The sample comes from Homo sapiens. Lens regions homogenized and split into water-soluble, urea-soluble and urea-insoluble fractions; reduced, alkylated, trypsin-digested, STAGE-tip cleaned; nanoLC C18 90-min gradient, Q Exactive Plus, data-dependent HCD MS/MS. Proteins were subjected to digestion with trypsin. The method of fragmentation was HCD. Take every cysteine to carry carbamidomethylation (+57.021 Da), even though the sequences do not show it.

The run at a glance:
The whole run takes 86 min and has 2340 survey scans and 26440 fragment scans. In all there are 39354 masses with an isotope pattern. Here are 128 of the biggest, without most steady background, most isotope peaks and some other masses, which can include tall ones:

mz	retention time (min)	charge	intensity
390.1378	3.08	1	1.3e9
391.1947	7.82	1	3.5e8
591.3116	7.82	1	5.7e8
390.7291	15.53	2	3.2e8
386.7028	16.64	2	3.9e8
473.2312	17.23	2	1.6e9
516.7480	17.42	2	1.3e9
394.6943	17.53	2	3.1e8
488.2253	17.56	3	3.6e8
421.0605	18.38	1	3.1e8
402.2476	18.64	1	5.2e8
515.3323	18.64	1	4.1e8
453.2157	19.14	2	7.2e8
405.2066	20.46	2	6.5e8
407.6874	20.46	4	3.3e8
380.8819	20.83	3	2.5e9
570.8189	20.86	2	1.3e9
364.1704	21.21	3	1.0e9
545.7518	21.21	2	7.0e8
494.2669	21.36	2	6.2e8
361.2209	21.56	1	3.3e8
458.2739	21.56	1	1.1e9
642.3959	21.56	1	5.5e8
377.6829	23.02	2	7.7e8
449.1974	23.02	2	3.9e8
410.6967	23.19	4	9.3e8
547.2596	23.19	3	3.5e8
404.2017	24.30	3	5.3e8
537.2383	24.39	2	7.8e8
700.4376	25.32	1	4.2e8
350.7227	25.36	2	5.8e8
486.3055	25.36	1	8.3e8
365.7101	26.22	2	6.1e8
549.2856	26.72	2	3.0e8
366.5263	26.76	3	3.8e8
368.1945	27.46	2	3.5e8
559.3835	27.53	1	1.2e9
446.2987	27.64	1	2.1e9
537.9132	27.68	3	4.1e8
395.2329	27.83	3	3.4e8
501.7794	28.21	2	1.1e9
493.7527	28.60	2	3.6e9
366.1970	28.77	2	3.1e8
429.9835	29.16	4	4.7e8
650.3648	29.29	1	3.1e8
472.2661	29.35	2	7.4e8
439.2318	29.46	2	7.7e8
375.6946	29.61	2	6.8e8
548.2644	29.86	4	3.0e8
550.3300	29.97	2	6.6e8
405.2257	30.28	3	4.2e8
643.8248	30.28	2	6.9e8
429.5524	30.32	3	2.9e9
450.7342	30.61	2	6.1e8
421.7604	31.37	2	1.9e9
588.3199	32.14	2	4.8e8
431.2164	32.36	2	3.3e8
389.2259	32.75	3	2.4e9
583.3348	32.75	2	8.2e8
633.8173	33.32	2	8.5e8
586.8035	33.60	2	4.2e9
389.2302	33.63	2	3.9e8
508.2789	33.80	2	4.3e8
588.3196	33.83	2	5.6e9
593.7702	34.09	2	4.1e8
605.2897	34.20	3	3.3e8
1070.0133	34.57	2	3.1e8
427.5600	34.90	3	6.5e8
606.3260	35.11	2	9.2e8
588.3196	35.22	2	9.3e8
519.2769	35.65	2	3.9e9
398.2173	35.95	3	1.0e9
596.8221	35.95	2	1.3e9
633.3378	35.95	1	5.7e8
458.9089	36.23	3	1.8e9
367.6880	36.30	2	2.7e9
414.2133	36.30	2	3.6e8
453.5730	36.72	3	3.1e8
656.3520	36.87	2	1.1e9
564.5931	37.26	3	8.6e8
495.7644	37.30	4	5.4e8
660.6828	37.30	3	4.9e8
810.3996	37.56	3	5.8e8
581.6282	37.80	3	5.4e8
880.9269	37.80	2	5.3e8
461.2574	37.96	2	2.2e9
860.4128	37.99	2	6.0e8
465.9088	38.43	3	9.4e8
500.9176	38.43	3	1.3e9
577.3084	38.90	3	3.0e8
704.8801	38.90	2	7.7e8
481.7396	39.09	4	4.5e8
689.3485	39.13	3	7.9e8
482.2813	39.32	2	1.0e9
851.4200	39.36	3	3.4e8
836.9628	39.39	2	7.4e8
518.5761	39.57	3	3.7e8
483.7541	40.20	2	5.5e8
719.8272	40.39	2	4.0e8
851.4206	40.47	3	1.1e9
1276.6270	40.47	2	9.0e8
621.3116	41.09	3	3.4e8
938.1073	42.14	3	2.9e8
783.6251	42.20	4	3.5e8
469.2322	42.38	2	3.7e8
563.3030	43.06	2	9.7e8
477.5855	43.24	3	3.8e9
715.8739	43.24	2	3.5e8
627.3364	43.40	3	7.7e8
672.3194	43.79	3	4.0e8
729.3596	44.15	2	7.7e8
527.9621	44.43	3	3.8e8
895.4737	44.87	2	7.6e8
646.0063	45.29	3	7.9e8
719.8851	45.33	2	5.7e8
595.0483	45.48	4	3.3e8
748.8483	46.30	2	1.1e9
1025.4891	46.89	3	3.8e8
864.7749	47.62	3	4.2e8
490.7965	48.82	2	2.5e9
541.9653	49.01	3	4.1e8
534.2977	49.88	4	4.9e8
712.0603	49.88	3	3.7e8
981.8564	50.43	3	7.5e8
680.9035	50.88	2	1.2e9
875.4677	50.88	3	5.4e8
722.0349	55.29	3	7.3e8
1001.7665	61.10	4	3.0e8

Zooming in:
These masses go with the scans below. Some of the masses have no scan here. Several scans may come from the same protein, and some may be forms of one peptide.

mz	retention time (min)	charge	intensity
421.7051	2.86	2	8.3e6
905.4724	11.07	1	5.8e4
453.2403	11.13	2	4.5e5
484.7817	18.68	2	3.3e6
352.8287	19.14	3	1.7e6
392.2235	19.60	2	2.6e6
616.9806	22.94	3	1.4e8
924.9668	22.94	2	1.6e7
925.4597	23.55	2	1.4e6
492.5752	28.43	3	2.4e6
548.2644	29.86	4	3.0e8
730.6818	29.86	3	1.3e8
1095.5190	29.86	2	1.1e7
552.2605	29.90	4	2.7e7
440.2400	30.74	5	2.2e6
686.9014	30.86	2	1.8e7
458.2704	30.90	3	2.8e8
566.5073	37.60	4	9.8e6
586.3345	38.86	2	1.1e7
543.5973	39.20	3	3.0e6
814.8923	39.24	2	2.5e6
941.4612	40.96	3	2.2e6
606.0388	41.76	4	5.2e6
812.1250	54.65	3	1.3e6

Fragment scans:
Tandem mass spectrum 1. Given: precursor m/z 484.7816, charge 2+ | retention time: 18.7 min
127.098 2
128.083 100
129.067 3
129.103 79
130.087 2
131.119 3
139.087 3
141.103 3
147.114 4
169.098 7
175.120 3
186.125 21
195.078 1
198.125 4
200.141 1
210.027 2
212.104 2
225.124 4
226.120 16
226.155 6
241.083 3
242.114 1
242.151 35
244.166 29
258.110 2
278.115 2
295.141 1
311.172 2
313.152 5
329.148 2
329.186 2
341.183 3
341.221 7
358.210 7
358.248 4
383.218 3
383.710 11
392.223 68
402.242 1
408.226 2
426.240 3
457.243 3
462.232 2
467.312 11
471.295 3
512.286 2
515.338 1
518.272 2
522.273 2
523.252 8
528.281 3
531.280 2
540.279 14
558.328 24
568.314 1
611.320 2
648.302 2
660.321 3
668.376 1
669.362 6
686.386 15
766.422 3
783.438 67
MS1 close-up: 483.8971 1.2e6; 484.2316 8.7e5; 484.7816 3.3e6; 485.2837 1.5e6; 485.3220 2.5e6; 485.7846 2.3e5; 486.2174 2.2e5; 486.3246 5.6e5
First choice: GKPQSLNPK [0.99]
Fragment matches:
y1-H2O	129.103
y7^2	392.223
y7	783.438
y2	244.166
y5	558.328
b2	186.125
internal-PQ	226.120
y6	686.386
internal-PQSLN	540.279
y7-NH3^2	383.710
y3	358.210
b2-NH3	169.098
y2-H2O	226.155
y6-NH3	669.362
internal-PQS	313.152
y1	147.114
internal-PQ-CO	198.125
y7-H2O^2	383.218
y3-NH3	341.183
y4	471.295
y1-NH3	130.087
internal-NP	212.104
internal-QSL-H2O	311.172
internal-QSL	329.186
internal-PQS-H2O	295.141
y6-H2O	668.376

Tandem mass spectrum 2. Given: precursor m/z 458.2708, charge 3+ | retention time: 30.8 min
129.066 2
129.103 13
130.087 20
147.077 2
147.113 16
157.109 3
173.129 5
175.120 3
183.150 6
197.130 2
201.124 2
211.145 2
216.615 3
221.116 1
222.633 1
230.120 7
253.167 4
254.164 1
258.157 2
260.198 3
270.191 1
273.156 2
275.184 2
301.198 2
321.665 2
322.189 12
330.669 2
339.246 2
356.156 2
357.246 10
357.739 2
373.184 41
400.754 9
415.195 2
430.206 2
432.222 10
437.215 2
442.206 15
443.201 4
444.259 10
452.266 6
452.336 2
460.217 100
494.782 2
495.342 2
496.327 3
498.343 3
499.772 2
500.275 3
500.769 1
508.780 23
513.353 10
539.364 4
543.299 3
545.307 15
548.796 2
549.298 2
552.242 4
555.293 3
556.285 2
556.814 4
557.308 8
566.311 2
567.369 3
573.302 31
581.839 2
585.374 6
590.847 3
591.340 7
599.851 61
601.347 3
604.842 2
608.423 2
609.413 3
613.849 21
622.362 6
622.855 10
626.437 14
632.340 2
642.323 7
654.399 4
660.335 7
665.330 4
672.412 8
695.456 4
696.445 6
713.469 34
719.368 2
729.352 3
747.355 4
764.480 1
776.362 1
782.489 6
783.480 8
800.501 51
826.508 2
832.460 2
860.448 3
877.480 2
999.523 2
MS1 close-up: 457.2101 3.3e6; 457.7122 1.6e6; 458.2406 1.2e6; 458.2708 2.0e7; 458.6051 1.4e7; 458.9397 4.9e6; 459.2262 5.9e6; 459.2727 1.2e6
First choice: RTDSLSSLRPIK [0.99]
Fragment matches:
b4	460.217
y11-H2O^2	599.851
y7	800.501
b3	373.184
y6	713.469
b5	573.302
b9^2	508.780
b11^2	613.849
y1-NH3	130.087
y1	147.113
b4-H2O	442.206
a5	545.307
y5	626.437
y1-H2O	129.103
y4	513.353
internal-SSLR	444.259
a4	432.222
y7^2	400.754
y7-NH3	783.480
b10^2	557.308
b6-H2O	642.323
b6	660.335
internal-PI-CO	183.150
y7-H2O	782.489
precursor-H2O^3	452.266
y6-NH3	696.445
internal-SL-CO	173.129
y6-H2O	695.456
y4-NH3	496.327
y2	260.198
b5-H2O	555.293
b7-H2O	729.352
y5-NH3	609.413
b8	860.448
b3-NH3	356.156
b11-H2O^2	604.842
internal-SL	201.124
internal-PI	211.145
b6^2	330.669
y4-H2O	495.342
b9-H2O^2	499.772
b6-H2O^2	321.665
b2	258.157
b9-NH3	999.523
b10-NH3^2+i	549.298
b10-NH3^2	548.796
a6	632.340
a8	832.460
internal-RP	254.164

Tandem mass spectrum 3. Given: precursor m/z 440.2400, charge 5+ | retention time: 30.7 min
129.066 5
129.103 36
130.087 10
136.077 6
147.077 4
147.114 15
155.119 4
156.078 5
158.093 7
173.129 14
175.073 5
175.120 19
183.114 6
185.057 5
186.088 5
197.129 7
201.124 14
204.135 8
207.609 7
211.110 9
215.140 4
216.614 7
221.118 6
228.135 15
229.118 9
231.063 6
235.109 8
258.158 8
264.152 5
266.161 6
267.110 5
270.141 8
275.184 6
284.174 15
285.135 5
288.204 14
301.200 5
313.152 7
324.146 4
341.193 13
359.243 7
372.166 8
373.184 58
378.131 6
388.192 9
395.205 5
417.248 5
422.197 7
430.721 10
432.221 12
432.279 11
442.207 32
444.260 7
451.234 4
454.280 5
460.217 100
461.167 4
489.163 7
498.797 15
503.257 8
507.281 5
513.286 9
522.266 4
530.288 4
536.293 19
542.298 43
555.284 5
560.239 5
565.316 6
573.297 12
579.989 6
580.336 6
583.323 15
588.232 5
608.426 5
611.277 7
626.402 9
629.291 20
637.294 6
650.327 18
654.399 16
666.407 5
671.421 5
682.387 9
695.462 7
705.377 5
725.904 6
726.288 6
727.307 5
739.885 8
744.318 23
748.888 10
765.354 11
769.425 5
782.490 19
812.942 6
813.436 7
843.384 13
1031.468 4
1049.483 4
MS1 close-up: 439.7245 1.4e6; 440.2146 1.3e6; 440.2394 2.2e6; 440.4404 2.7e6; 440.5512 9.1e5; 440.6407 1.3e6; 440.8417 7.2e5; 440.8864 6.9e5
Against scan 2, this peptide measures about 824.37 Da heavier. Recurring here: scan 2's b2, b3, b4, b5 and y1. Moved by the same mass, divided by the ion's charge: scan 2's y7^2 to 812.942 (y14^2 here).
First choice: RTDSLSSLRPIKVDSQ(deam)EHK [0.98]
Fragment matches:
b4	460.217
b3	373.184
y14^3	542.298
y1-H2O	129.103
b4-H2O	442.207
y6	744.318
y5	629.291
y1	147.114
y2	284.174
y7	843.384
b5	573.297
a4	432.221
y1-NH3	130.087
b8^2	430.721
y13^3	513.286
b2	258.158
internal-SSLR	444.260
y7^2	422.197
y5-H2O	611.277
y2-H2O	266.161
y14^2	812.942
y12^2	725.904
y15^3	579.989
internal-SLRP	454.280
b5-H2O	555.284
y13^2	769.425
y3-H2O	395.205

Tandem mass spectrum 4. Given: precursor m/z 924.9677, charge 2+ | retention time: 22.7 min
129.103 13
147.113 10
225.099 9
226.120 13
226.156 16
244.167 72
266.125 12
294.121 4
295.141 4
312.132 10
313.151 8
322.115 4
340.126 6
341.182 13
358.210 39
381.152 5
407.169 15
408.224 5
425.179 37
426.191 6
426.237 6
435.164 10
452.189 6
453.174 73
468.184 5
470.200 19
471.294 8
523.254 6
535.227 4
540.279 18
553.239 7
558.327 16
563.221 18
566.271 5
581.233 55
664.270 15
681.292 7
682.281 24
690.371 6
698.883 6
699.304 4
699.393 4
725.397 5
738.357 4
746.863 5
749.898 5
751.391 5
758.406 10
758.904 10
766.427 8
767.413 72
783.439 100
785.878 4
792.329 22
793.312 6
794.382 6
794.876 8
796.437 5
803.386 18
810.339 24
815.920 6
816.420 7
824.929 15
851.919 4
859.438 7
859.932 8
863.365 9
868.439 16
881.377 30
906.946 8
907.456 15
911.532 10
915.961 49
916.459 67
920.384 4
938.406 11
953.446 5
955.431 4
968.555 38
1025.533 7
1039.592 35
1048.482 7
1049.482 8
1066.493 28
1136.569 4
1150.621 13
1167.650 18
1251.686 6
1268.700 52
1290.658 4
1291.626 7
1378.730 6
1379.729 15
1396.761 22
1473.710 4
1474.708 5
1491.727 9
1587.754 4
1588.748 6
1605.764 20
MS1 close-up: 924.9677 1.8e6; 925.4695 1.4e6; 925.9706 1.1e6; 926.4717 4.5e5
Relative to scan 1, this peptide measures about 880.37 Da heavier. The peaks in common include that scan's y1, y2, y3, y4, y5 and y7. Shifted by that mass: scan 1's b2 to 1066.493 (b10 here).
First choice: (ac)-ASDHQTQAGKPQSLNPK [0.99]
Fragment matches:
y7	783.439
b4	453.174
y14^2	767.413
y2	244.167
precursor-NH3^2	916.459
b5	581.233
y12	1268.700
precursor-H2O^2	915.961
y3	358.210
y9	968.555
a4	425.179
y10	1039.592
b8	881.377
b10	1066.493
b7	810.339
b6	682.281
y13	1396.761
b7-H2O	792.329
b15	1605.764
internal-PQSLN	540.279
b15^2	803.386
y11	1167.650
b5-H2O	563.221
y2-H2O	226.156
y5	558.327
y16^2	868.439
y15^2	824.929
y13-NH3	1379.729
b6-H2O	664.270
internal-PQ	226.120
y11-NH3	1150.621
y3-NH3	341.182
y1-H2O	129.103
internal-HQ	266.125
b9	938.406
b4-H2O	435.164
y14-NH3^2	758.904
y8	911.532
y14-H2O^2	758.406
y1	147.113
b8-H2O	863.365
b14	1491.727
b10-H2O+i	1049.482
b15-NH3^2	794.876
y16-NH3^2	859.932
internal-PQS	313.151
y4	471.294
b10-H2O	1048.482
y16-H2O^2	859.438
y15-NH3^2	816.420
a5	553.239
b15-H2O^2	794.382
y13^2	698.883
internal-SDH	340.126
y13-NH3^2	690.371
b15-NH3	1588.748
b7-NH3	793.312
internal-PQSL	426.237
y15-H2O^2	815.920
internal-SDHQ	468.184
internal-DHQ	381.152
b14-NH3	1474.708
b14-H2O	1473.710
b16^2	851.919
internal-SDH-H2O	322.115
internal-PQS-H2O	295.141
b15-H2O	1587.754
b9-H2O	920.384

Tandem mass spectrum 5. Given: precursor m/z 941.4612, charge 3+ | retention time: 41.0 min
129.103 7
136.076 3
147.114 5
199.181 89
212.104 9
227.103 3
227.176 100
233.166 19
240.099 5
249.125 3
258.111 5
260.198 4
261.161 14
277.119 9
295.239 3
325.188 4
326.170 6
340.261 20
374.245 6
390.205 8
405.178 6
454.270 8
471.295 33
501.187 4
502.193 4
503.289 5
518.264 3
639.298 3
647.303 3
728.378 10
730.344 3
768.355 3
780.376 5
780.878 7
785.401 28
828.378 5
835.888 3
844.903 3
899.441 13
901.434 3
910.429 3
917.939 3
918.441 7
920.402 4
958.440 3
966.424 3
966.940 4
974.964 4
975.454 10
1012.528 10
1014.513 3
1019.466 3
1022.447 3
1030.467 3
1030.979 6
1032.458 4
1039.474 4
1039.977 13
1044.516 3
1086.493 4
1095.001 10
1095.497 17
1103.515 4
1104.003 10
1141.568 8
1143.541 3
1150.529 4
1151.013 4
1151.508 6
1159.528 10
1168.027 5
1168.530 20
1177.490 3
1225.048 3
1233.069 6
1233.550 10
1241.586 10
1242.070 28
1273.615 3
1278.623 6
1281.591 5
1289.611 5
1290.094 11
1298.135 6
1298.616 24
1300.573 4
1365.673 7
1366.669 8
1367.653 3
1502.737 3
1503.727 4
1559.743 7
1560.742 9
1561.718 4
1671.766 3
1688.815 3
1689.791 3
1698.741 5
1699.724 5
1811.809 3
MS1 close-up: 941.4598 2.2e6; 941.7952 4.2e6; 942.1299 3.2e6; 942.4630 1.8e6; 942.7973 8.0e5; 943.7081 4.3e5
First choice: IIIFEQENFQ(deam)GHSHELNGPCPNLK [0.70]; else IIIFEQEN(deam)FQGHSHELNGPCPNLK [0.25]
Too few site-determining ions to place the modification firmly.
Fragment matches, assuming the first:
b2	227.176
a2	199.181
y4	471.295
y7	785.401
y21^2	1242.070
y22^2	1298.616
b3	340.261
y20^2	1168.530
internal-IF-CO	233.166
y19-NH3^2	1095.497
internal-IF	261.161
y18^2	1039.977
y8	899.441
y22-NH3^2	1290.094
y9	1012.528
y6	728.378
y21-NH3^2	1233.550
y20-H2O^2	1159.528
y19^2	1104.003
y19-H2O^2	1095.001
y17^2	975.454
internal-PN	212.104
internal-FE	277.119
y14+i	1560.742
y12+i	1366.669
y10	1141.568
internal-IFE	390.205
y4-NH3	454.270
y16^2	918.441
y14	1559.743
y12	1365.673
y1-H2O	129.103
y14^2+i	780.878
y3	374.245
y21-H2O^2	1233.069
y11	1278.623
y18-H2O^2	1030.979
internal-FEQ	405.178
internal-EQ-H2O	240.099
internal-IIFE	503.289
y14^2	780.376
y21^3	828.378
y22-H2O^2	1289.611
b20-NH3^2	1168.027
y1	147.114
internal-EQ	258.111
internal-PNL	325.188
y2	260.198
b18-NH3^2	1039.474
y17-NH3^2	966.940
internal-IFEQ	518.264
y15^2	844.903
internal-FE-CO	249.125
y15-H2O^2	835.888
y15-NH3	1671.766
y13	1502.737

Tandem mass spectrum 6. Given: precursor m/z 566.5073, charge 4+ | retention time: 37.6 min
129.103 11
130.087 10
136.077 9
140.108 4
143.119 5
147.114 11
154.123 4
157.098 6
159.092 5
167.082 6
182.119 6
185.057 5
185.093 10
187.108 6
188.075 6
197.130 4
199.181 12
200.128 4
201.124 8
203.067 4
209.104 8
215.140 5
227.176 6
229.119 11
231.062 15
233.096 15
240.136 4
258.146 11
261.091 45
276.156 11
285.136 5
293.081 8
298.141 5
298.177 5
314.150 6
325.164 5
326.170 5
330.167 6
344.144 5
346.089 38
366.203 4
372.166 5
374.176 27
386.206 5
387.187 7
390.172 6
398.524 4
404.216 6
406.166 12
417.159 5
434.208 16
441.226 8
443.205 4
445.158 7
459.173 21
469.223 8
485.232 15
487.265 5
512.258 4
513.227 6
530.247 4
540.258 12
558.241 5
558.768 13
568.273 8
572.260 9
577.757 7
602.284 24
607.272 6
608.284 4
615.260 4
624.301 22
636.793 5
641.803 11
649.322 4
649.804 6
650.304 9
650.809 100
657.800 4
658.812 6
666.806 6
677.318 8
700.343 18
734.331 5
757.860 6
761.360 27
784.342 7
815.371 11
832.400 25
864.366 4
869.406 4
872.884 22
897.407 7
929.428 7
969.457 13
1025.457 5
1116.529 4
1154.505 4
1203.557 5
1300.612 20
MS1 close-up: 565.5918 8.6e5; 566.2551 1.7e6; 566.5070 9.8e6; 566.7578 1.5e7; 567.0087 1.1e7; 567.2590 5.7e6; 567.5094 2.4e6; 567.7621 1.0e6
First choice: M(diox)EIIDDDVPSFHAHGYQEK [0.75]; else something unlisted [0.25]
Fragment matches:
y11^2	650.809
internal-DDD	346.089
y6	761.360
y7	832.400
y10^2	602.284
y15^2	872.884
y5	624.301
internal-IDDD	459.173
y11	1300.612
y12^2	700.343
y11^3	434.208
internal-DD	231.062
y8^2	485.232
y9^2	558.768
y8	969.457
internal-II-CO	199.181
b3	406.166
internal-PSFHA	540.258
y11-H2O^2	641.803
internal-ID	229.119
y1-H2O	129.103
y2	276.156
y1	147.114
y2-H2O	258.146
y14^2	815.371
y1-NH3	130.087
internal-PS	185.093
imm. Y	136.077
internal-PSFH	469.223
internal-ID-CO	201.124
b2	293.081
internal-HA	209.104
internal-PSFHAH	677.318
internal-DDDV	445.158
y3-NH3	387.187
y16^2	929.428
y13^2	757.860
internal-II	227.176
internal-PS-CO	157.098
y5-NH3	607.272
y3	404.216
internal-PS-H2O	167.082
internal-IDD	344.144
internal-SFH	372.166
y3-H2O	386.206
internal-FH	285.136
y10	1203.557
internal-DD-CO	203.067
y15-NH3^2	864.366
y9	1116.529
internal-SFHA	443.205
internal-VP	197.130

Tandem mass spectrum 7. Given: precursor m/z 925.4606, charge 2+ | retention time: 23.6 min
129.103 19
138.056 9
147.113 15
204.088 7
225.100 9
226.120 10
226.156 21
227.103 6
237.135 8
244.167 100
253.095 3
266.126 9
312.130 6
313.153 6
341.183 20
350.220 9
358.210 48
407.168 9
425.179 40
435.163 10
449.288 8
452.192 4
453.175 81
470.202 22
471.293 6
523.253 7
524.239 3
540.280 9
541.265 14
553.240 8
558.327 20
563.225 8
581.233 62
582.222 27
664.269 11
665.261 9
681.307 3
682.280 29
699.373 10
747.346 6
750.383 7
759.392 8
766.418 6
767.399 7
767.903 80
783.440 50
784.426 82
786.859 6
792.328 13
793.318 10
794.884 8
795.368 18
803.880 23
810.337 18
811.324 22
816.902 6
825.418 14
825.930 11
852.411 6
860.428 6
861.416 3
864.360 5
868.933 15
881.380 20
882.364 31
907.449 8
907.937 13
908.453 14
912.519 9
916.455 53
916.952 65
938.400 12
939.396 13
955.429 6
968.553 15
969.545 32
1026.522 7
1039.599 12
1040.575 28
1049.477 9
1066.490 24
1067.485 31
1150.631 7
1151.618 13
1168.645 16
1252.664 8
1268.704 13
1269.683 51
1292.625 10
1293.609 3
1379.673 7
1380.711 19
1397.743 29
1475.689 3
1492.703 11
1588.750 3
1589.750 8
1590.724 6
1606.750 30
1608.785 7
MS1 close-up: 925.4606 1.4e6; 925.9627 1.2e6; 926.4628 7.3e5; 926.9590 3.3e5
Relative to scan 4, this peptide measures about 0.99 Da heavier. Shared peaks include scan 4's y3, y4, y5, y7, y9, y10, y12 and y14^2. Shifted by that mass: scan 4's b5 to 582.222, b7 to 811.324, b8 to 882.364, b9 to 939.396, b10 to 1067.485.
First choice: (carb)-ASDHQTQAGKPQSLNPK [0.55]; else something unlisted [0.45]
Fragment matches:
y2	244.167
precursor-NH3^2	916.952
precursor-H2O^2	916.455
y7	783.440
y3	358.210
b8	882.364
b10	1067.485
b15	1606.750
b5	582.222
b15^2	803.880
b7	811.324
b9^2	470.202
y2-H2O	226.156
y3-NH3	341.183
y5	558.327
y1-H2O	129.103
b15-NH3^2	795.368
y9	968.553
y1	147.113
b9	939.396
y12	1268.704
y10	1039.599
b14	1492.703
internal-PQ	226.120
b7-H2O	793.318
b6-H2O	665.261
b10-H2O	1049.477
internal-HQ	266.126
internal-DH-CO	225.100
internal-PQSLN	540.280
b15-H2O^2	794.884
b15-NH3	1589.750
y14^2	767.399
y11-NH3	1150.631
b16^2	852.411
y4	471.293
y7-NH3	766.418
internal-PQS	313.153
b8-H2O	864.360
b13-H2O^2	681.307
b14-NH3	1475.689
b15-H2O	1588.750
internal-DH	253.095

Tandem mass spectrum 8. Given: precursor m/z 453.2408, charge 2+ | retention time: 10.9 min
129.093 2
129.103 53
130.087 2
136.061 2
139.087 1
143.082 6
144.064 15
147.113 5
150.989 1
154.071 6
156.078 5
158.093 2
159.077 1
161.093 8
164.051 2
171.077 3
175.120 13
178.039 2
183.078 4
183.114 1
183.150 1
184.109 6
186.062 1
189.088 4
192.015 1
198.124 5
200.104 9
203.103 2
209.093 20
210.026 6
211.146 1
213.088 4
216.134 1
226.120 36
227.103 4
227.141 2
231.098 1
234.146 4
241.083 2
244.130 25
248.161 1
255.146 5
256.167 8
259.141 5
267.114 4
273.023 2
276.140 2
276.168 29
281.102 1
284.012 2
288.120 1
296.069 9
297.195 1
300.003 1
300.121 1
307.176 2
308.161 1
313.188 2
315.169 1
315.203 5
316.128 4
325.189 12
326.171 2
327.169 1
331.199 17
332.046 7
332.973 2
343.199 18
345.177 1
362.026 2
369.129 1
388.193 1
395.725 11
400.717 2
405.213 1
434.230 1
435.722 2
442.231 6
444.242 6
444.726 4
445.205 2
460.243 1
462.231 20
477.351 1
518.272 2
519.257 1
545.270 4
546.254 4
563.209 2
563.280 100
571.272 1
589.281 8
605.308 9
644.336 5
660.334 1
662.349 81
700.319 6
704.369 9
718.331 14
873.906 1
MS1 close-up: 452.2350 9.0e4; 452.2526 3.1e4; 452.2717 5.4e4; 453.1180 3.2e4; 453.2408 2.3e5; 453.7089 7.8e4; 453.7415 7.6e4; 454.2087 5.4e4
First choice: DKVTGETR [0.99]
Fragment matches:
y5	563.280
y6	662.349
b2-H2O	226.120
y2	276.168
b2	244.130
y4	462.231
b3	343.199
y1	175.120
b3-H2O	325.189
y7^2	395.725
b4	444.242
y2-NH3	259.141
a3	315.203
y6-H2O	644.336
y5-H2O	545.270
precursor-NH3^2	444.726
b2-NH3	227.103
internal-ET-H2O	213.088
y5-NH3	546.254
y1-NH3	158.093
b3-NH3	326.171
y4-NH3	445.205
internal-ET-CO	203.103
a2	216.134
y3	405.213
internal-TGE	288.120
internal-ET	231.098
internal-TG	159.077

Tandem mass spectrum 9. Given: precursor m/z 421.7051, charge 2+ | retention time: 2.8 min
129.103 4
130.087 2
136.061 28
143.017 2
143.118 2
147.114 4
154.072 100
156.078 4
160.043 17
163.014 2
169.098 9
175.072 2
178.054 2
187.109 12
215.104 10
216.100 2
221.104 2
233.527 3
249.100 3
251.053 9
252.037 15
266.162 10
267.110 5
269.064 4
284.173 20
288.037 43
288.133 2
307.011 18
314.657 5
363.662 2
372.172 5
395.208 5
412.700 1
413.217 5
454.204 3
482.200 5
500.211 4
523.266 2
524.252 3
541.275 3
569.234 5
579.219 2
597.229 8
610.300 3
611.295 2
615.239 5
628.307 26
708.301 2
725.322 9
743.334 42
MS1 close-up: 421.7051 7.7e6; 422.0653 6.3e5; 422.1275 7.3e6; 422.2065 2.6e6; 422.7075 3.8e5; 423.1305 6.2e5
First choice: VDSQEHK [0.99]
Fragment matches:
y6	743.334
y5	628.307
y2	284.173
a2	187.109
b2	215.104
y2-H2O	266.162
y6-H2O	725.322
y6^2	372.172
y5^2	314.657
y3	413.217
y3-H2O	395.208
internal-SQEH	482.200
y1	147.114
y1-H2O	129.103
y5-H2O	610.300
y4-NH3	524.252
y4	541.275
y1-NH3	130.087
y4-H2O	523.266
precursor-H2O^2	412.700

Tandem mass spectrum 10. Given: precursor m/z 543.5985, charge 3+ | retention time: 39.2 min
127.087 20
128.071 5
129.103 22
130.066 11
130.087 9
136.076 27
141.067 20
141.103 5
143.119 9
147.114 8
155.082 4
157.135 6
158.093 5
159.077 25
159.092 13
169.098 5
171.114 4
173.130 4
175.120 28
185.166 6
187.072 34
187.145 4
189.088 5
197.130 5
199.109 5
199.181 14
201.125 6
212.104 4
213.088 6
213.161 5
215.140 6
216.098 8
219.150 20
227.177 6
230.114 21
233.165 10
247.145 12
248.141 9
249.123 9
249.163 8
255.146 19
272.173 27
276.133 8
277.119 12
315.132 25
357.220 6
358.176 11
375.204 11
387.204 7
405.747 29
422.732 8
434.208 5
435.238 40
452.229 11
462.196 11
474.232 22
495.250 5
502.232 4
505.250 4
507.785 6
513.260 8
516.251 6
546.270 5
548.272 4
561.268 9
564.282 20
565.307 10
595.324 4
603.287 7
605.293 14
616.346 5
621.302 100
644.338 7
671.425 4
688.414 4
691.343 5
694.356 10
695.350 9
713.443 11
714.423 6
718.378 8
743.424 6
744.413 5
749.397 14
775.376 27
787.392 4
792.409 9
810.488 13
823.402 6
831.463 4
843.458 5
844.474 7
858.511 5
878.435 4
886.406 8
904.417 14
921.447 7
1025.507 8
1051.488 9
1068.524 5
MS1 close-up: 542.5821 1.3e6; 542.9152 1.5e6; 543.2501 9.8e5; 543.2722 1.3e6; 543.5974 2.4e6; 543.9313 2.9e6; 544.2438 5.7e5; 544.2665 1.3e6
First choice: GEQFVFEK(carb)GEYPR [0.85]; else something unlisted [0.15]
Fragment matches:
y5	621.302
y3	435.238
b2	187.072
y1	175.120
y2	272.173
imm. Y	136.076
y6-NH3	775.376
a2	159.077
b3	315.132
internal-FV-CO	219.150
y4	564.282
y2-NH3	255.146
y7-NH3	904.417
internal-FE	277.119
internal-FV	247.145
internal-QFV	375.204
b4	462.196
internal-EK(carb)G	358.176
y8-NH3	1051.488
y6	792.409
b5	561.268
internal-FE-CO	249.123
y5-H2O	603.287
y7	921.447
y1-NH3	158.093
a4	434.208
y8	1068.524
y4-H2O	546.270

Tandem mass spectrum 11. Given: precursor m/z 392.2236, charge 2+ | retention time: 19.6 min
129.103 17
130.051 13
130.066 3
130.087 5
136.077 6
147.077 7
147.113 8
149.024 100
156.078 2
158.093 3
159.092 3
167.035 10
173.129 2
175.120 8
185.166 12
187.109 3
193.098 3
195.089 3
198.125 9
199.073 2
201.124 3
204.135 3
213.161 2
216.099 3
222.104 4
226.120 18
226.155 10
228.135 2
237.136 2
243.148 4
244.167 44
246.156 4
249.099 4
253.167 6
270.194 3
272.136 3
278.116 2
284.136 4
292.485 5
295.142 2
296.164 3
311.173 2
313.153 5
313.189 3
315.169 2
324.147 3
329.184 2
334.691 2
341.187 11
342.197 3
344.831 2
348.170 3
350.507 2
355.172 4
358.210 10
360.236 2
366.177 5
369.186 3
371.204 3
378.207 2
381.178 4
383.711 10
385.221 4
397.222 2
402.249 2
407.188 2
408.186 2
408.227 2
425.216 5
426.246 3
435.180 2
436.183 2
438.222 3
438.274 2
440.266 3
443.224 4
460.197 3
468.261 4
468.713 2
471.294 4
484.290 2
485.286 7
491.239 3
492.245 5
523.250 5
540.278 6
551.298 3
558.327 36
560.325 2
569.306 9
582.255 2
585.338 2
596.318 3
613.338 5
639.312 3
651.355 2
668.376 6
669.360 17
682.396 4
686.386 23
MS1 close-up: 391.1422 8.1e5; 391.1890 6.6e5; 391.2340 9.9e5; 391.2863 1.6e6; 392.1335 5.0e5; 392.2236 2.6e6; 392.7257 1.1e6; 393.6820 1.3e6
Compared with scan 1, the neutral mass is about 185.12 Da lighter. Recurring here: scan 1's y1, y2, y3, y4, y5 and y6.
First choice: PQSLNPK [0.99]
Fragment matches:
y2	244.167
y5	558.327
y6	686.386
b2	226.120
y6-NH3	669.360
y1-H2O	129.103
y3-NH3	341.187
y3	358.210
y2-H2O	226.155
precursor-NH3^2	383.711
a2	198.125
y1	147.113
y6-H2O	668.376
b5	540.278
b5-NH3	523.250
b3	313.153
y1-NH3	130.087
internal-QSLN	443.224
y4	471.294
b3-H2O	295.142
internal-SLN	315.169
y6-H2O^2	334.691
b4-H2O	408.227
internal-QSL-H2O	311.173
internal-QSL	329.184

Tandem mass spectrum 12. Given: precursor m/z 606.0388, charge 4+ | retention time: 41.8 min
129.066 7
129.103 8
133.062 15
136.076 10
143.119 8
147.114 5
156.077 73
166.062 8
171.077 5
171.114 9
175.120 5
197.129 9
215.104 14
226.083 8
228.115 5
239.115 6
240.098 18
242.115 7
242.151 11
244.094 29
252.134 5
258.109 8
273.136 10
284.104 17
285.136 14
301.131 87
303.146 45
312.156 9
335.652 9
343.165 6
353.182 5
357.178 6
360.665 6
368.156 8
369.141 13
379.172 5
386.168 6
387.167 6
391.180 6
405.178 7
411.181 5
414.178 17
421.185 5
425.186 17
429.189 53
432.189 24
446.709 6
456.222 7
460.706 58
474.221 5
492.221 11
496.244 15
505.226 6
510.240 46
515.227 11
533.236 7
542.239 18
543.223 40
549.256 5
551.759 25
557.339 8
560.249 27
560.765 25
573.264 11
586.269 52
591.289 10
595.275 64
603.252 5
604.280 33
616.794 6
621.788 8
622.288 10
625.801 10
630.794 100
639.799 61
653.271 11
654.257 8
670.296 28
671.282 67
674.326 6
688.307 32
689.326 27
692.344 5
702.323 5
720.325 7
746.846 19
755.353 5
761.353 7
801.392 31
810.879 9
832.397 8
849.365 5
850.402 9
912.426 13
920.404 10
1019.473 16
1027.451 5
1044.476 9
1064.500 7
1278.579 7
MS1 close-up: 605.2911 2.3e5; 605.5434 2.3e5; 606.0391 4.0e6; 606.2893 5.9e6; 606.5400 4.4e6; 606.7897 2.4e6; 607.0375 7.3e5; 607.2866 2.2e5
First choice: YHQPGHEAVTSAVDQLQQEFH [0.99]
Fragment matches:
b12-H2O^2	630.794
b2	301.131
y1	156.077
y5-NH3	671.282
b11-H2O^2	595.275
b12^2	639.799
b8^2	460.706
b3	429.189
b9^2	510.240
y2	303.146
y4-NH3	543.223
b11^2	604.280
y5	688.307
y6	801.392
internal-DQ	244.094
y5-H2O	670.296
y4	560.249
b13^2	689.326
b10-H2O^2	551.759
b10^2	560.765
y3	432.189
b14^2	746.846
y4-H2O	542.239
internal-QE-H2O	240.098
y3-H2O	414.178
b7^2	425.186
b9	1019.473
internal-VD	215.104
y2-H2O	285.136
y7-NH3	912.426
internal-QL	242.151
internal-PGHEA	492.221
b8	920.404
a2	273.136
internal-PGHEAV	591.289
imm. Y	136.076
y5-H2O^2	335.652
y8	1044.476
b15^2	810.879
internal-AV	171.114
internal-QQE-H2O	368.156
internal-AV-CO	143.119
internal-QE	258.109
internal-QQEF	533.236
b6	720.325
internal-QEF	405.178
b12	1278.579
y7-H2O^2	456.222
internal-QEF-H2O	387.167
internal-VDQ	343.165
internal-QQE	386.168
b6^2	360.665
internal-DQL	357.178
internal-PGHE	421.185
y8-NH3	1027.451
b7	849.365
b3-H2O	411.181

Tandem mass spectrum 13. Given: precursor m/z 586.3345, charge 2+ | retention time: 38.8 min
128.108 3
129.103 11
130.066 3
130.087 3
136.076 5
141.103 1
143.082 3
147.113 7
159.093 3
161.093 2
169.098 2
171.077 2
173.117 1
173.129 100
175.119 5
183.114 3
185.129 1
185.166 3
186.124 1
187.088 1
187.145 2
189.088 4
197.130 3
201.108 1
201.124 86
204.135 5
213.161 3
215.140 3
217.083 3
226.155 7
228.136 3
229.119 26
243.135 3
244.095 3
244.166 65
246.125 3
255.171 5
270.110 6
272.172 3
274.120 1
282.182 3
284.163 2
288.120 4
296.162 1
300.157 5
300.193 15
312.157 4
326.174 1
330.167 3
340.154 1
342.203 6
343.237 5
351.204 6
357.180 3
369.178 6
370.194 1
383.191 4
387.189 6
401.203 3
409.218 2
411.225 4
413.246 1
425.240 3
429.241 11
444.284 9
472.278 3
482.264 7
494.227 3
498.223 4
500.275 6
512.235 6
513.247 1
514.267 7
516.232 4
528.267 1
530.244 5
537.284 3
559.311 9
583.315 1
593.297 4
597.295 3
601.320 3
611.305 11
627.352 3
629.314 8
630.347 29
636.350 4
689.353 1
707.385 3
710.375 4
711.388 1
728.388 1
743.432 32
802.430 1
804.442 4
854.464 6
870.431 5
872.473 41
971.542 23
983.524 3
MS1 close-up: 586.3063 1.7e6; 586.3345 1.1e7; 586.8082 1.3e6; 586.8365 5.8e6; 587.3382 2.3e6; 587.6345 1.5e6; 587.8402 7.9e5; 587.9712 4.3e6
First choice: SLVEIADTVPK [0.99]
Fragment matches:
a2	173.129
b2	201.124
y2	244.166
y8	872.473
y7	743.432
y6	630.347
internal-VE	229.119
y9	971.542
b3	300.193
y1-H2O	129.103
b4	429.241
y4	444.284
y5	559.311
y1	147.113
y2-H2O	226.155
y8-H2O	854.464
internal-ADT-H2O	270.110
internal-LVE	342.203
internal-ADTV	387.189
y3	343.237
internal-IAD	300.157
internal-ADT	288.120
b7-H2O	710.375
internal-DT-CO	189.088
b4-H2O	411.225
internal-LV-CO	185.166
y1-NH3	130.087
b2-H2O	183.114
internal-VP	197.130
b3-H2O	282.182
internal-EI-CO	215.140
internal-LV	213.161
internal-DT	217.083
internal-EI	243.135
internal-IADT	401.203
internal-IA	185.129
b7	728.388

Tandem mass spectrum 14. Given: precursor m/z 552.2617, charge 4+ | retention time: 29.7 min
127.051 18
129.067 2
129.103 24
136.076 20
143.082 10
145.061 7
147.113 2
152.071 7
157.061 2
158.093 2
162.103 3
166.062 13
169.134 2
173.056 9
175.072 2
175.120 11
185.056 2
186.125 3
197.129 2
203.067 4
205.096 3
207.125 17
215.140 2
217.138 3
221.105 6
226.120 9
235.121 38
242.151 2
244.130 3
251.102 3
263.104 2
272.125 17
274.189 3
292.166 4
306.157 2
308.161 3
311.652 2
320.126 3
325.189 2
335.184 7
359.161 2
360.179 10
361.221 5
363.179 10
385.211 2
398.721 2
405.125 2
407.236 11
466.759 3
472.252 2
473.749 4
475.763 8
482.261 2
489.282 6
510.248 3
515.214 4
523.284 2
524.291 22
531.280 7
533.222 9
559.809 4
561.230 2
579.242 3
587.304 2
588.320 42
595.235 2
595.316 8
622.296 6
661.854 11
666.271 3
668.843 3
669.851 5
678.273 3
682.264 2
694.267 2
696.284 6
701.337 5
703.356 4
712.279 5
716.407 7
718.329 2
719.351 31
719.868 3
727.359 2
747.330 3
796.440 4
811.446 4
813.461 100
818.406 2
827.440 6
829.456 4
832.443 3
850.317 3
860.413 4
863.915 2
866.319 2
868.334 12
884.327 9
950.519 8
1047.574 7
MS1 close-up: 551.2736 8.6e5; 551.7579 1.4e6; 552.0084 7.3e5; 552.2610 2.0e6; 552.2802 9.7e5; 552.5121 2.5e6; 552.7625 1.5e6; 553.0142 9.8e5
First choice: unknown

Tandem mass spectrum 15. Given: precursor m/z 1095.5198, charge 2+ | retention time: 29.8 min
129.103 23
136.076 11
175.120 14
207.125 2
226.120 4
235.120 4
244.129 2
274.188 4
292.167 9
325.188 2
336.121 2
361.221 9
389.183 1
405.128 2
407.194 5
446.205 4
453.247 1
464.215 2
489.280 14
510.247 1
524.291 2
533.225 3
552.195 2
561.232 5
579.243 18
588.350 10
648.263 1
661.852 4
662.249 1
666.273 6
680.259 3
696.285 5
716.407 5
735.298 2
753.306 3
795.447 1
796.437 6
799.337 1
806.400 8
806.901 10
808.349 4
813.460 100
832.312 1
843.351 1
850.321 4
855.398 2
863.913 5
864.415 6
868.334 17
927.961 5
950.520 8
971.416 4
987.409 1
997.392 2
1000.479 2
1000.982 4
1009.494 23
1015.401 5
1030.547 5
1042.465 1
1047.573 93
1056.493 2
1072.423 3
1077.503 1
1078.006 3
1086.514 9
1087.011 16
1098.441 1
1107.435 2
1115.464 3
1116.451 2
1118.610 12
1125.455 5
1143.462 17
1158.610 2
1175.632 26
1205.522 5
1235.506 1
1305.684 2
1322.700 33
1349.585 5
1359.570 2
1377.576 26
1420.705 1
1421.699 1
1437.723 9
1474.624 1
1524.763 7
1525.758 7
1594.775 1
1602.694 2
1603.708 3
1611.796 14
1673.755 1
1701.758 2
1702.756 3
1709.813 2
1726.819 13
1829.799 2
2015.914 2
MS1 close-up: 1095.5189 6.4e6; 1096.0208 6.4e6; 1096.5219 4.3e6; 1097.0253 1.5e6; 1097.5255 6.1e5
First choice: GDYKDSSDFGAPHPQVQSVR [0.99]
Fragment matches:
y7	813.460
y9	1047.573
y12	1322.700
b13	1377.576
y11	1175.632
y18^2	1009.494
b5	579.243
b11	1143.462
b8	868.334
precursor-NH3^2	1087.011
y1	175.120
y4	489.280
y15	1611.796
y16	1726.819
y10	1118.610
imm. Y	136.076
y15^2+i	806.901
y5	588.350
internal-YK	292.167
y3	361.221
precursor-H2O^2	1086.514
y13	1437.723
y15^2	806.400
y8	950.520
y14+i	1525.758
y14	1524.763
b6	666.273
y7-NH3	796.437
y16^2+i	864.415
b5-H2O	561.232
y17^2	927.961
y16^2	863.913
a13	1349.585
y9-NH3	1030.547
b9	1015.401
internal-DYK	407.194
y6	716.407
b11-H2O	1125.455
b4-H2O	446.205
b8-H2O	850.321
y12^2	661.852
internal-PQ	226.120
y2	274.188
y18-NH3^2	1000.982
internal-PH	235.120
b7	753.306
b16+i	1702.756
a11	1115.464
b10	1072.423
b15+i	1603.708
b9-H2O	997.392
b13-H2O	1359.570
b4	464.215
b15	1602.694
b16	1701.758
y12-NH3	1305.684
y18-H2O^2	1000.479
b3	336.121
internal-KD	244.129
b19	2015.914
internal-PQV	325.188
b17	1829.799
internal-PH-CO	207.125
internal-DSSD	405.128
y16-NH3^2	855.398
y11-NH3	1158.610
b7-H2O	735.298
b6-H2O	648.263
a9	987.409
y13-NH3+i	1421.699
b14	1474.624
internal-PQVQ	453.247
y15-NH3	1594.775
y7-H2O	795.447
a16	1673.755
y13-NH3	1420.705

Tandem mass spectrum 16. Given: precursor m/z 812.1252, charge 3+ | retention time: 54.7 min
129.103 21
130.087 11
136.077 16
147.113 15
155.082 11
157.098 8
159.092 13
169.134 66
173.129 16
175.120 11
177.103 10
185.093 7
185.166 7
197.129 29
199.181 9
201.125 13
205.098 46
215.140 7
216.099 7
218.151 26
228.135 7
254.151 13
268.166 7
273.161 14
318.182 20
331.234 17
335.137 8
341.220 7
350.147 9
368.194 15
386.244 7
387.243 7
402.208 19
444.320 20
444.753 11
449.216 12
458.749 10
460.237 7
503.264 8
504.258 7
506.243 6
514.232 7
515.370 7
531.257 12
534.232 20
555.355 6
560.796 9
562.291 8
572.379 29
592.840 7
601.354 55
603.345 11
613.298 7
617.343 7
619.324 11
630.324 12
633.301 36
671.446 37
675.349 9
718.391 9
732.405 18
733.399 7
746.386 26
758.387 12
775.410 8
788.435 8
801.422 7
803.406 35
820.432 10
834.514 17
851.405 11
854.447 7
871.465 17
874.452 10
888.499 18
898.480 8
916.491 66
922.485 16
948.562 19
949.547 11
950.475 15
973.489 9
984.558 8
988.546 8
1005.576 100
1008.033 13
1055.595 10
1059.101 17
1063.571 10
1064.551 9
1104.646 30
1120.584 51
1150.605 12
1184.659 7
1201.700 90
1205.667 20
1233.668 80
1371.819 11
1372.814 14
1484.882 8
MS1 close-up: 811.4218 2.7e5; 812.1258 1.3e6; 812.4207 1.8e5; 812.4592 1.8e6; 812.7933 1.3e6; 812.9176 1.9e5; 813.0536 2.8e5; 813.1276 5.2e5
First choice: FGLPSPDHVLGLPVGNYVQLLAK [0.99]
Fragment matches:
y9	1005.576
y11	1201.700
b12	1233.668
internal-PV-CO	169.134
y11^2	601.354
b11	1120.584
b2	205.098
y6	671.446
internal-PSPDHV	633.301
y10	1104.646
internal-PV	197.129
y5	572.379
y2	218.151
y1-H2O	129.103
internal-PSPDH	534.232
a12	1205.667
y4	444.320
b3	318.182
y8	948.562
y20^2	1059.101
y7	834.514
y3	331.234
imm. Y	136.077
a9	922.485
y1	147.113
b9	950.475
internal-PVGN	368.194
y13+i	1372.814
internal-PVG	254.151
y2-NH3	201.125
internal-PVGNYV	630.324
internal-PVGNY	531.257
internal-PDHV	449.216
b8	851.405
internal-PDHVLG	619.324
y1-NH3	130.087
y13	1371.819
b10	1063.571
a2	177.103
b11^2	560.796
internal-PDH	350.147
internal-VG	157.098
y14	1484.882
internal-GNY	335.137
y9-NH3	988.546
internal-VQL	341.220
internal-GLP	268.166
y11-NH3^2	592.840
b12^2	617.343
internal-PS	185.093
internal-VQ	228.135
y5-NH3	555.355

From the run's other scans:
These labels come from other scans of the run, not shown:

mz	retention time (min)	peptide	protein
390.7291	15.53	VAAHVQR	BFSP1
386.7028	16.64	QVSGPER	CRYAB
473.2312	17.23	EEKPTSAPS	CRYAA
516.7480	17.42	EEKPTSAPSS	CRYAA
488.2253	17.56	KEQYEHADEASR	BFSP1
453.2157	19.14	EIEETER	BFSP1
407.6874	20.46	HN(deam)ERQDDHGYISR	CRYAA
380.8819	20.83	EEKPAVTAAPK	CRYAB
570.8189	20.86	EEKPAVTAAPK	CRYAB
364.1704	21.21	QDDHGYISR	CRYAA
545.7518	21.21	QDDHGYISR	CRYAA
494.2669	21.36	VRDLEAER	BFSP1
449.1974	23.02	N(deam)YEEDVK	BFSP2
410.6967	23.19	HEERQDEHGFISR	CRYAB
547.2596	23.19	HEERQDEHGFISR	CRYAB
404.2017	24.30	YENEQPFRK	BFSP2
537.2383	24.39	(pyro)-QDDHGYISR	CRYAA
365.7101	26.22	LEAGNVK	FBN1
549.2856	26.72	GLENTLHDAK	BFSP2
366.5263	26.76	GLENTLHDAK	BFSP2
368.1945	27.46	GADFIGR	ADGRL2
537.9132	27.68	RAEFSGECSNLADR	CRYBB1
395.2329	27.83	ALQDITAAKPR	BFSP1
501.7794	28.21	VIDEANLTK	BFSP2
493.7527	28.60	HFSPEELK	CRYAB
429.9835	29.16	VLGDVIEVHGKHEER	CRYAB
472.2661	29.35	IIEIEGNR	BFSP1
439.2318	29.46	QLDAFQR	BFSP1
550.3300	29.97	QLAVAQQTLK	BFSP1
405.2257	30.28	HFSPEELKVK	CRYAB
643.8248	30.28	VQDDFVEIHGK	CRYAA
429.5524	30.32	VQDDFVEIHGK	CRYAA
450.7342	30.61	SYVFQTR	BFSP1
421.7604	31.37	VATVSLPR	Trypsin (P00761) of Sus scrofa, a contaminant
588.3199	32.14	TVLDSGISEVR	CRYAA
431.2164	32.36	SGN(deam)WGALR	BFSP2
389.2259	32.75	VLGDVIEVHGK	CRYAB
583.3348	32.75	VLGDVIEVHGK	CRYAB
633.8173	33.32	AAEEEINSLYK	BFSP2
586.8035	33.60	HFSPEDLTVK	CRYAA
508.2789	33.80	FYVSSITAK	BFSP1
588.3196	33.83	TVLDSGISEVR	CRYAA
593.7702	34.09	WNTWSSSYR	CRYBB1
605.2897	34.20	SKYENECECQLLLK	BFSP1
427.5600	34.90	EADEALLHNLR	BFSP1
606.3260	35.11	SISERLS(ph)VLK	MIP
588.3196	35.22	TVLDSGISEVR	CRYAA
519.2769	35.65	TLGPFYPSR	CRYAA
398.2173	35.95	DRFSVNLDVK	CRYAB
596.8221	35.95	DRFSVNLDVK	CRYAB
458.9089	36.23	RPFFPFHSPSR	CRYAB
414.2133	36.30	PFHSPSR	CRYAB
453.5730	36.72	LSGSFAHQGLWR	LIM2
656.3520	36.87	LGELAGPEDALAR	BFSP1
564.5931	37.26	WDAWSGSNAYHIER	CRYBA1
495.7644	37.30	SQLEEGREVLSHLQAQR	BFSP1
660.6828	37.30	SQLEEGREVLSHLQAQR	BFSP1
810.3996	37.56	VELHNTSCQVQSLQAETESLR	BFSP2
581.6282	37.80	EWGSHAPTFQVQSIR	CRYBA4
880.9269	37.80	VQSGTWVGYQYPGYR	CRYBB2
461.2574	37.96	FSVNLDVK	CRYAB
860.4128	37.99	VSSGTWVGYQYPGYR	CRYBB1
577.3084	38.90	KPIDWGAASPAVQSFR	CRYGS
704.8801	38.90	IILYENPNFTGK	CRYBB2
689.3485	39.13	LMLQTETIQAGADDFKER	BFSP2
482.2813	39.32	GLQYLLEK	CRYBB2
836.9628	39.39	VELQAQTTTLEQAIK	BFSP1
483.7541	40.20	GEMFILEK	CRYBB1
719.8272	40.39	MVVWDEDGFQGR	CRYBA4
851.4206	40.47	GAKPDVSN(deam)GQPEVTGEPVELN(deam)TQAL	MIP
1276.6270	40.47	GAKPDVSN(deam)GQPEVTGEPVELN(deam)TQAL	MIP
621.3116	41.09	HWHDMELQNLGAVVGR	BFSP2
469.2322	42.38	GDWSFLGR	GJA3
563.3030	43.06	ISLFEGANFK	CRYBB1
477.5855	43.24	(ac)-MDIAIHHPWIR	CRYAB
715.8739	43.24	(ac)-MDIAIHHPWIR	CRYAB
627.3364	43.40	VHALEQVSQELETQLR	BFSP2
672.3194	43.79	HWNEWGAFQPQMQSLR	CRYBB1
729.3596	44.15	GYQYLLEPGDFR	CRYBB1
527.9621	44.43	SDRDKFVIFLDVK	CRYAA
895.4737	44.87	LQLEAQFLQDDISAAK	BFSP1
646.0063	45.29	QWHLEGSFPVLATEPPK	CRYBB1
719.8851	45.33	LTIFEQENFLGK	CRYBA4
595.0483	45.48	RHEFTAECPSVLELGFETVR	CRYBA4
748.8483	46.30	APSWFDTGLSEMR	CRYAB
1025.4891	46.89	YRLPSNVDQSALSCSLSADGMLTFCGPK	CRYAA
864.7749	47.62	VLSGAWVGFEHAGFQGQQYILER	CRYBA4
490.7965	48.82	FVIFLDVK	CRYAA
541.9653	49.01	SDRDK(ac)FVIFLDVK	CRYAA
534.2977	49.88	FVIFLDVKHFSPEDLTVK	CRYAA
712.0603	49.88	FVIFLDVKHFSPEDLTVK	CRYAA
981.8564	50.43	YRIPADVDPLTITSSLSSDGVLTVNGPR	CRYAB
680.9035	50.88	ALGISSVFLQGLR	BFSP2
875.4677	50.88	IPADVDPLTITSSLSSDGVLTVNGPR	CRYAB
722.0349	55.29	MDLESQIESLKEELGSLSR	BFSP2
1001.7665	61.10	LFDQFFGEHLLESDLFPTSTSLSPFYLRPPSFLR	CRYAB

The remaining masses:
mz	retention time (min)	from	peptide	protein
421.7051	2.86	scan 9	VDSQEHK	CRYBB2
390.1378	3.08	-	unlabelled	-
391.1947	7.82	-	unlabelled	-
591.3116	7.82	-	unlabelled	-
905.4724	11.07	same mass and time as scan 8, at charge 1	DKVTGETR	PALM
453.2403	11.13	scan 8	DKVTGETR	PALM
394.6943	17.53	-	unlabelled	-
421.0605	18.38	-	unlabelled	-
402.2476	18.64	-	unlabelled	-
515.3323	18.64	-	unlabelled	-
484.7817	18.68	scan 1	GKPQSLNPK	CRYBB2
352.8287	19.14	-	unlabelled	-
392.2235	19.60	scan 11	PQSLNPK	CRYBB2
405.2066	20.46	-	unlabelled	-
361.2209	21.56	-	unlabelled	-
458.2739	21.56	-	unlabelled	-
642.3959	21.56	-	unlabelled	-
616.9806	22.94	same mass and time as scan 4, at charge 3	(ac)-ASDHQTQAGKPQSLNPK	CRYBB2
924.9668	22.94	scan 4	(ac)-ASDHQTQAGKPQSLNPK	CRYBB2
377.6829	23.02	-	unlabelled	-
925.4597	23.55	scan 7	(carb)-ASDHQTQAGKPQSLNPK (uncertain)	CRYBB2, if the peptide is right
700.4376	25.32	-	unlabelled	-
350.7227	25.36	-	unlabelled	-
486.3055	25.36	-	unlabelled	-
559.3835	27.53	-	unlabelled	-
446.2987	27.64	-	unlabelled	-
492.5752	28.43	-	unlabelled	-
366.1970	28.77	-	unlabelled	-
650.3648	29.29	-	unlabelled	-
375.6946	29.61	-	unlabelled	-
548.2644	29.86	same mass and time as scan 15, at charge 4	GDYKDSSDFGAPHPQVQSVR	CRYBB2
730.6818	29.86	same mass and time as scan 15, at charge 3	GDYKDSSDFGAPHPQVQSVR	CRYBB2
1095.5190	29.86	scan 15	GDYKDSSDFGAPHPQVQSVR	CRYBB2
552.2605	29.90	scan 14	unlabelled	-
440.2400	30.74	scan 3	RTDSLSSLRPIKVDSQ(deam)EHK	CRYBB2
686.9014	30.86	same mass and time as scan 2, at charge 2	RTDSLSSLRPIK	CRYBB2
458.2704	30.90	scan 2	RTDSLSSLRPIK	CRYBB2
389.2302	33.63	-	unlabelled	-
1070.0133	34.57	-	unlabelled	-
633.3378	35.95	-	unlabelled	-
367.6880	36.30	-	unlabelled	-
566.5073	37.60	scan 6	M(diox)EIIDDDVPSFHAHGYQEK (uncertain)	CRYBB2, if the peptide is right
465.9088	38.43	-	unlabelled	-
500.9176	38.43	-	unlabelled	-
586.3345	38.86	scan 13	SLVEIADTVPK	IPO5 (or a close relative)
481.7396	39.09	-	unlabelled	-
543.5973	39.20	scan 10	GEQFVFEK(carb)GEYPR	CRYBB2
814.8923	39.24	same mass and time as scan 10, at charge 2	GEQFVFEK(carb)GEYPR	CRYBB2
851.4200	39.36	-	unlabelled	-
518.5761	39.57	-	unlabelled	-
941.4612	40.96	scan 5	IIIFEQENFQ(deam)GHSHELNGPCPNLK (site uncertain)	CRYBB2
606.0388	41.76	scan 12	YHQPGHEAVTSAVDQLQQEFH	CD151
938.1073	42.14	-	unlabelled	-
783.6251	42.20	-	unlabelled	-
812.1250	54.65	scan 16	FGLPSPDHVLGLPVGNYVQLLAK	CYB5R2

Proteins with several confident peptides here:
- Scans 1, 2, 3, 4, 5, 9, 10, 11 and 15: 9 peptides of Beta-crystallin B2 (CRYBB2, P43320). These scans cover residues 2-42, 69-81, 90-108 and 169-188 of its 205 residues. Scans 6 and 7 may belong here too.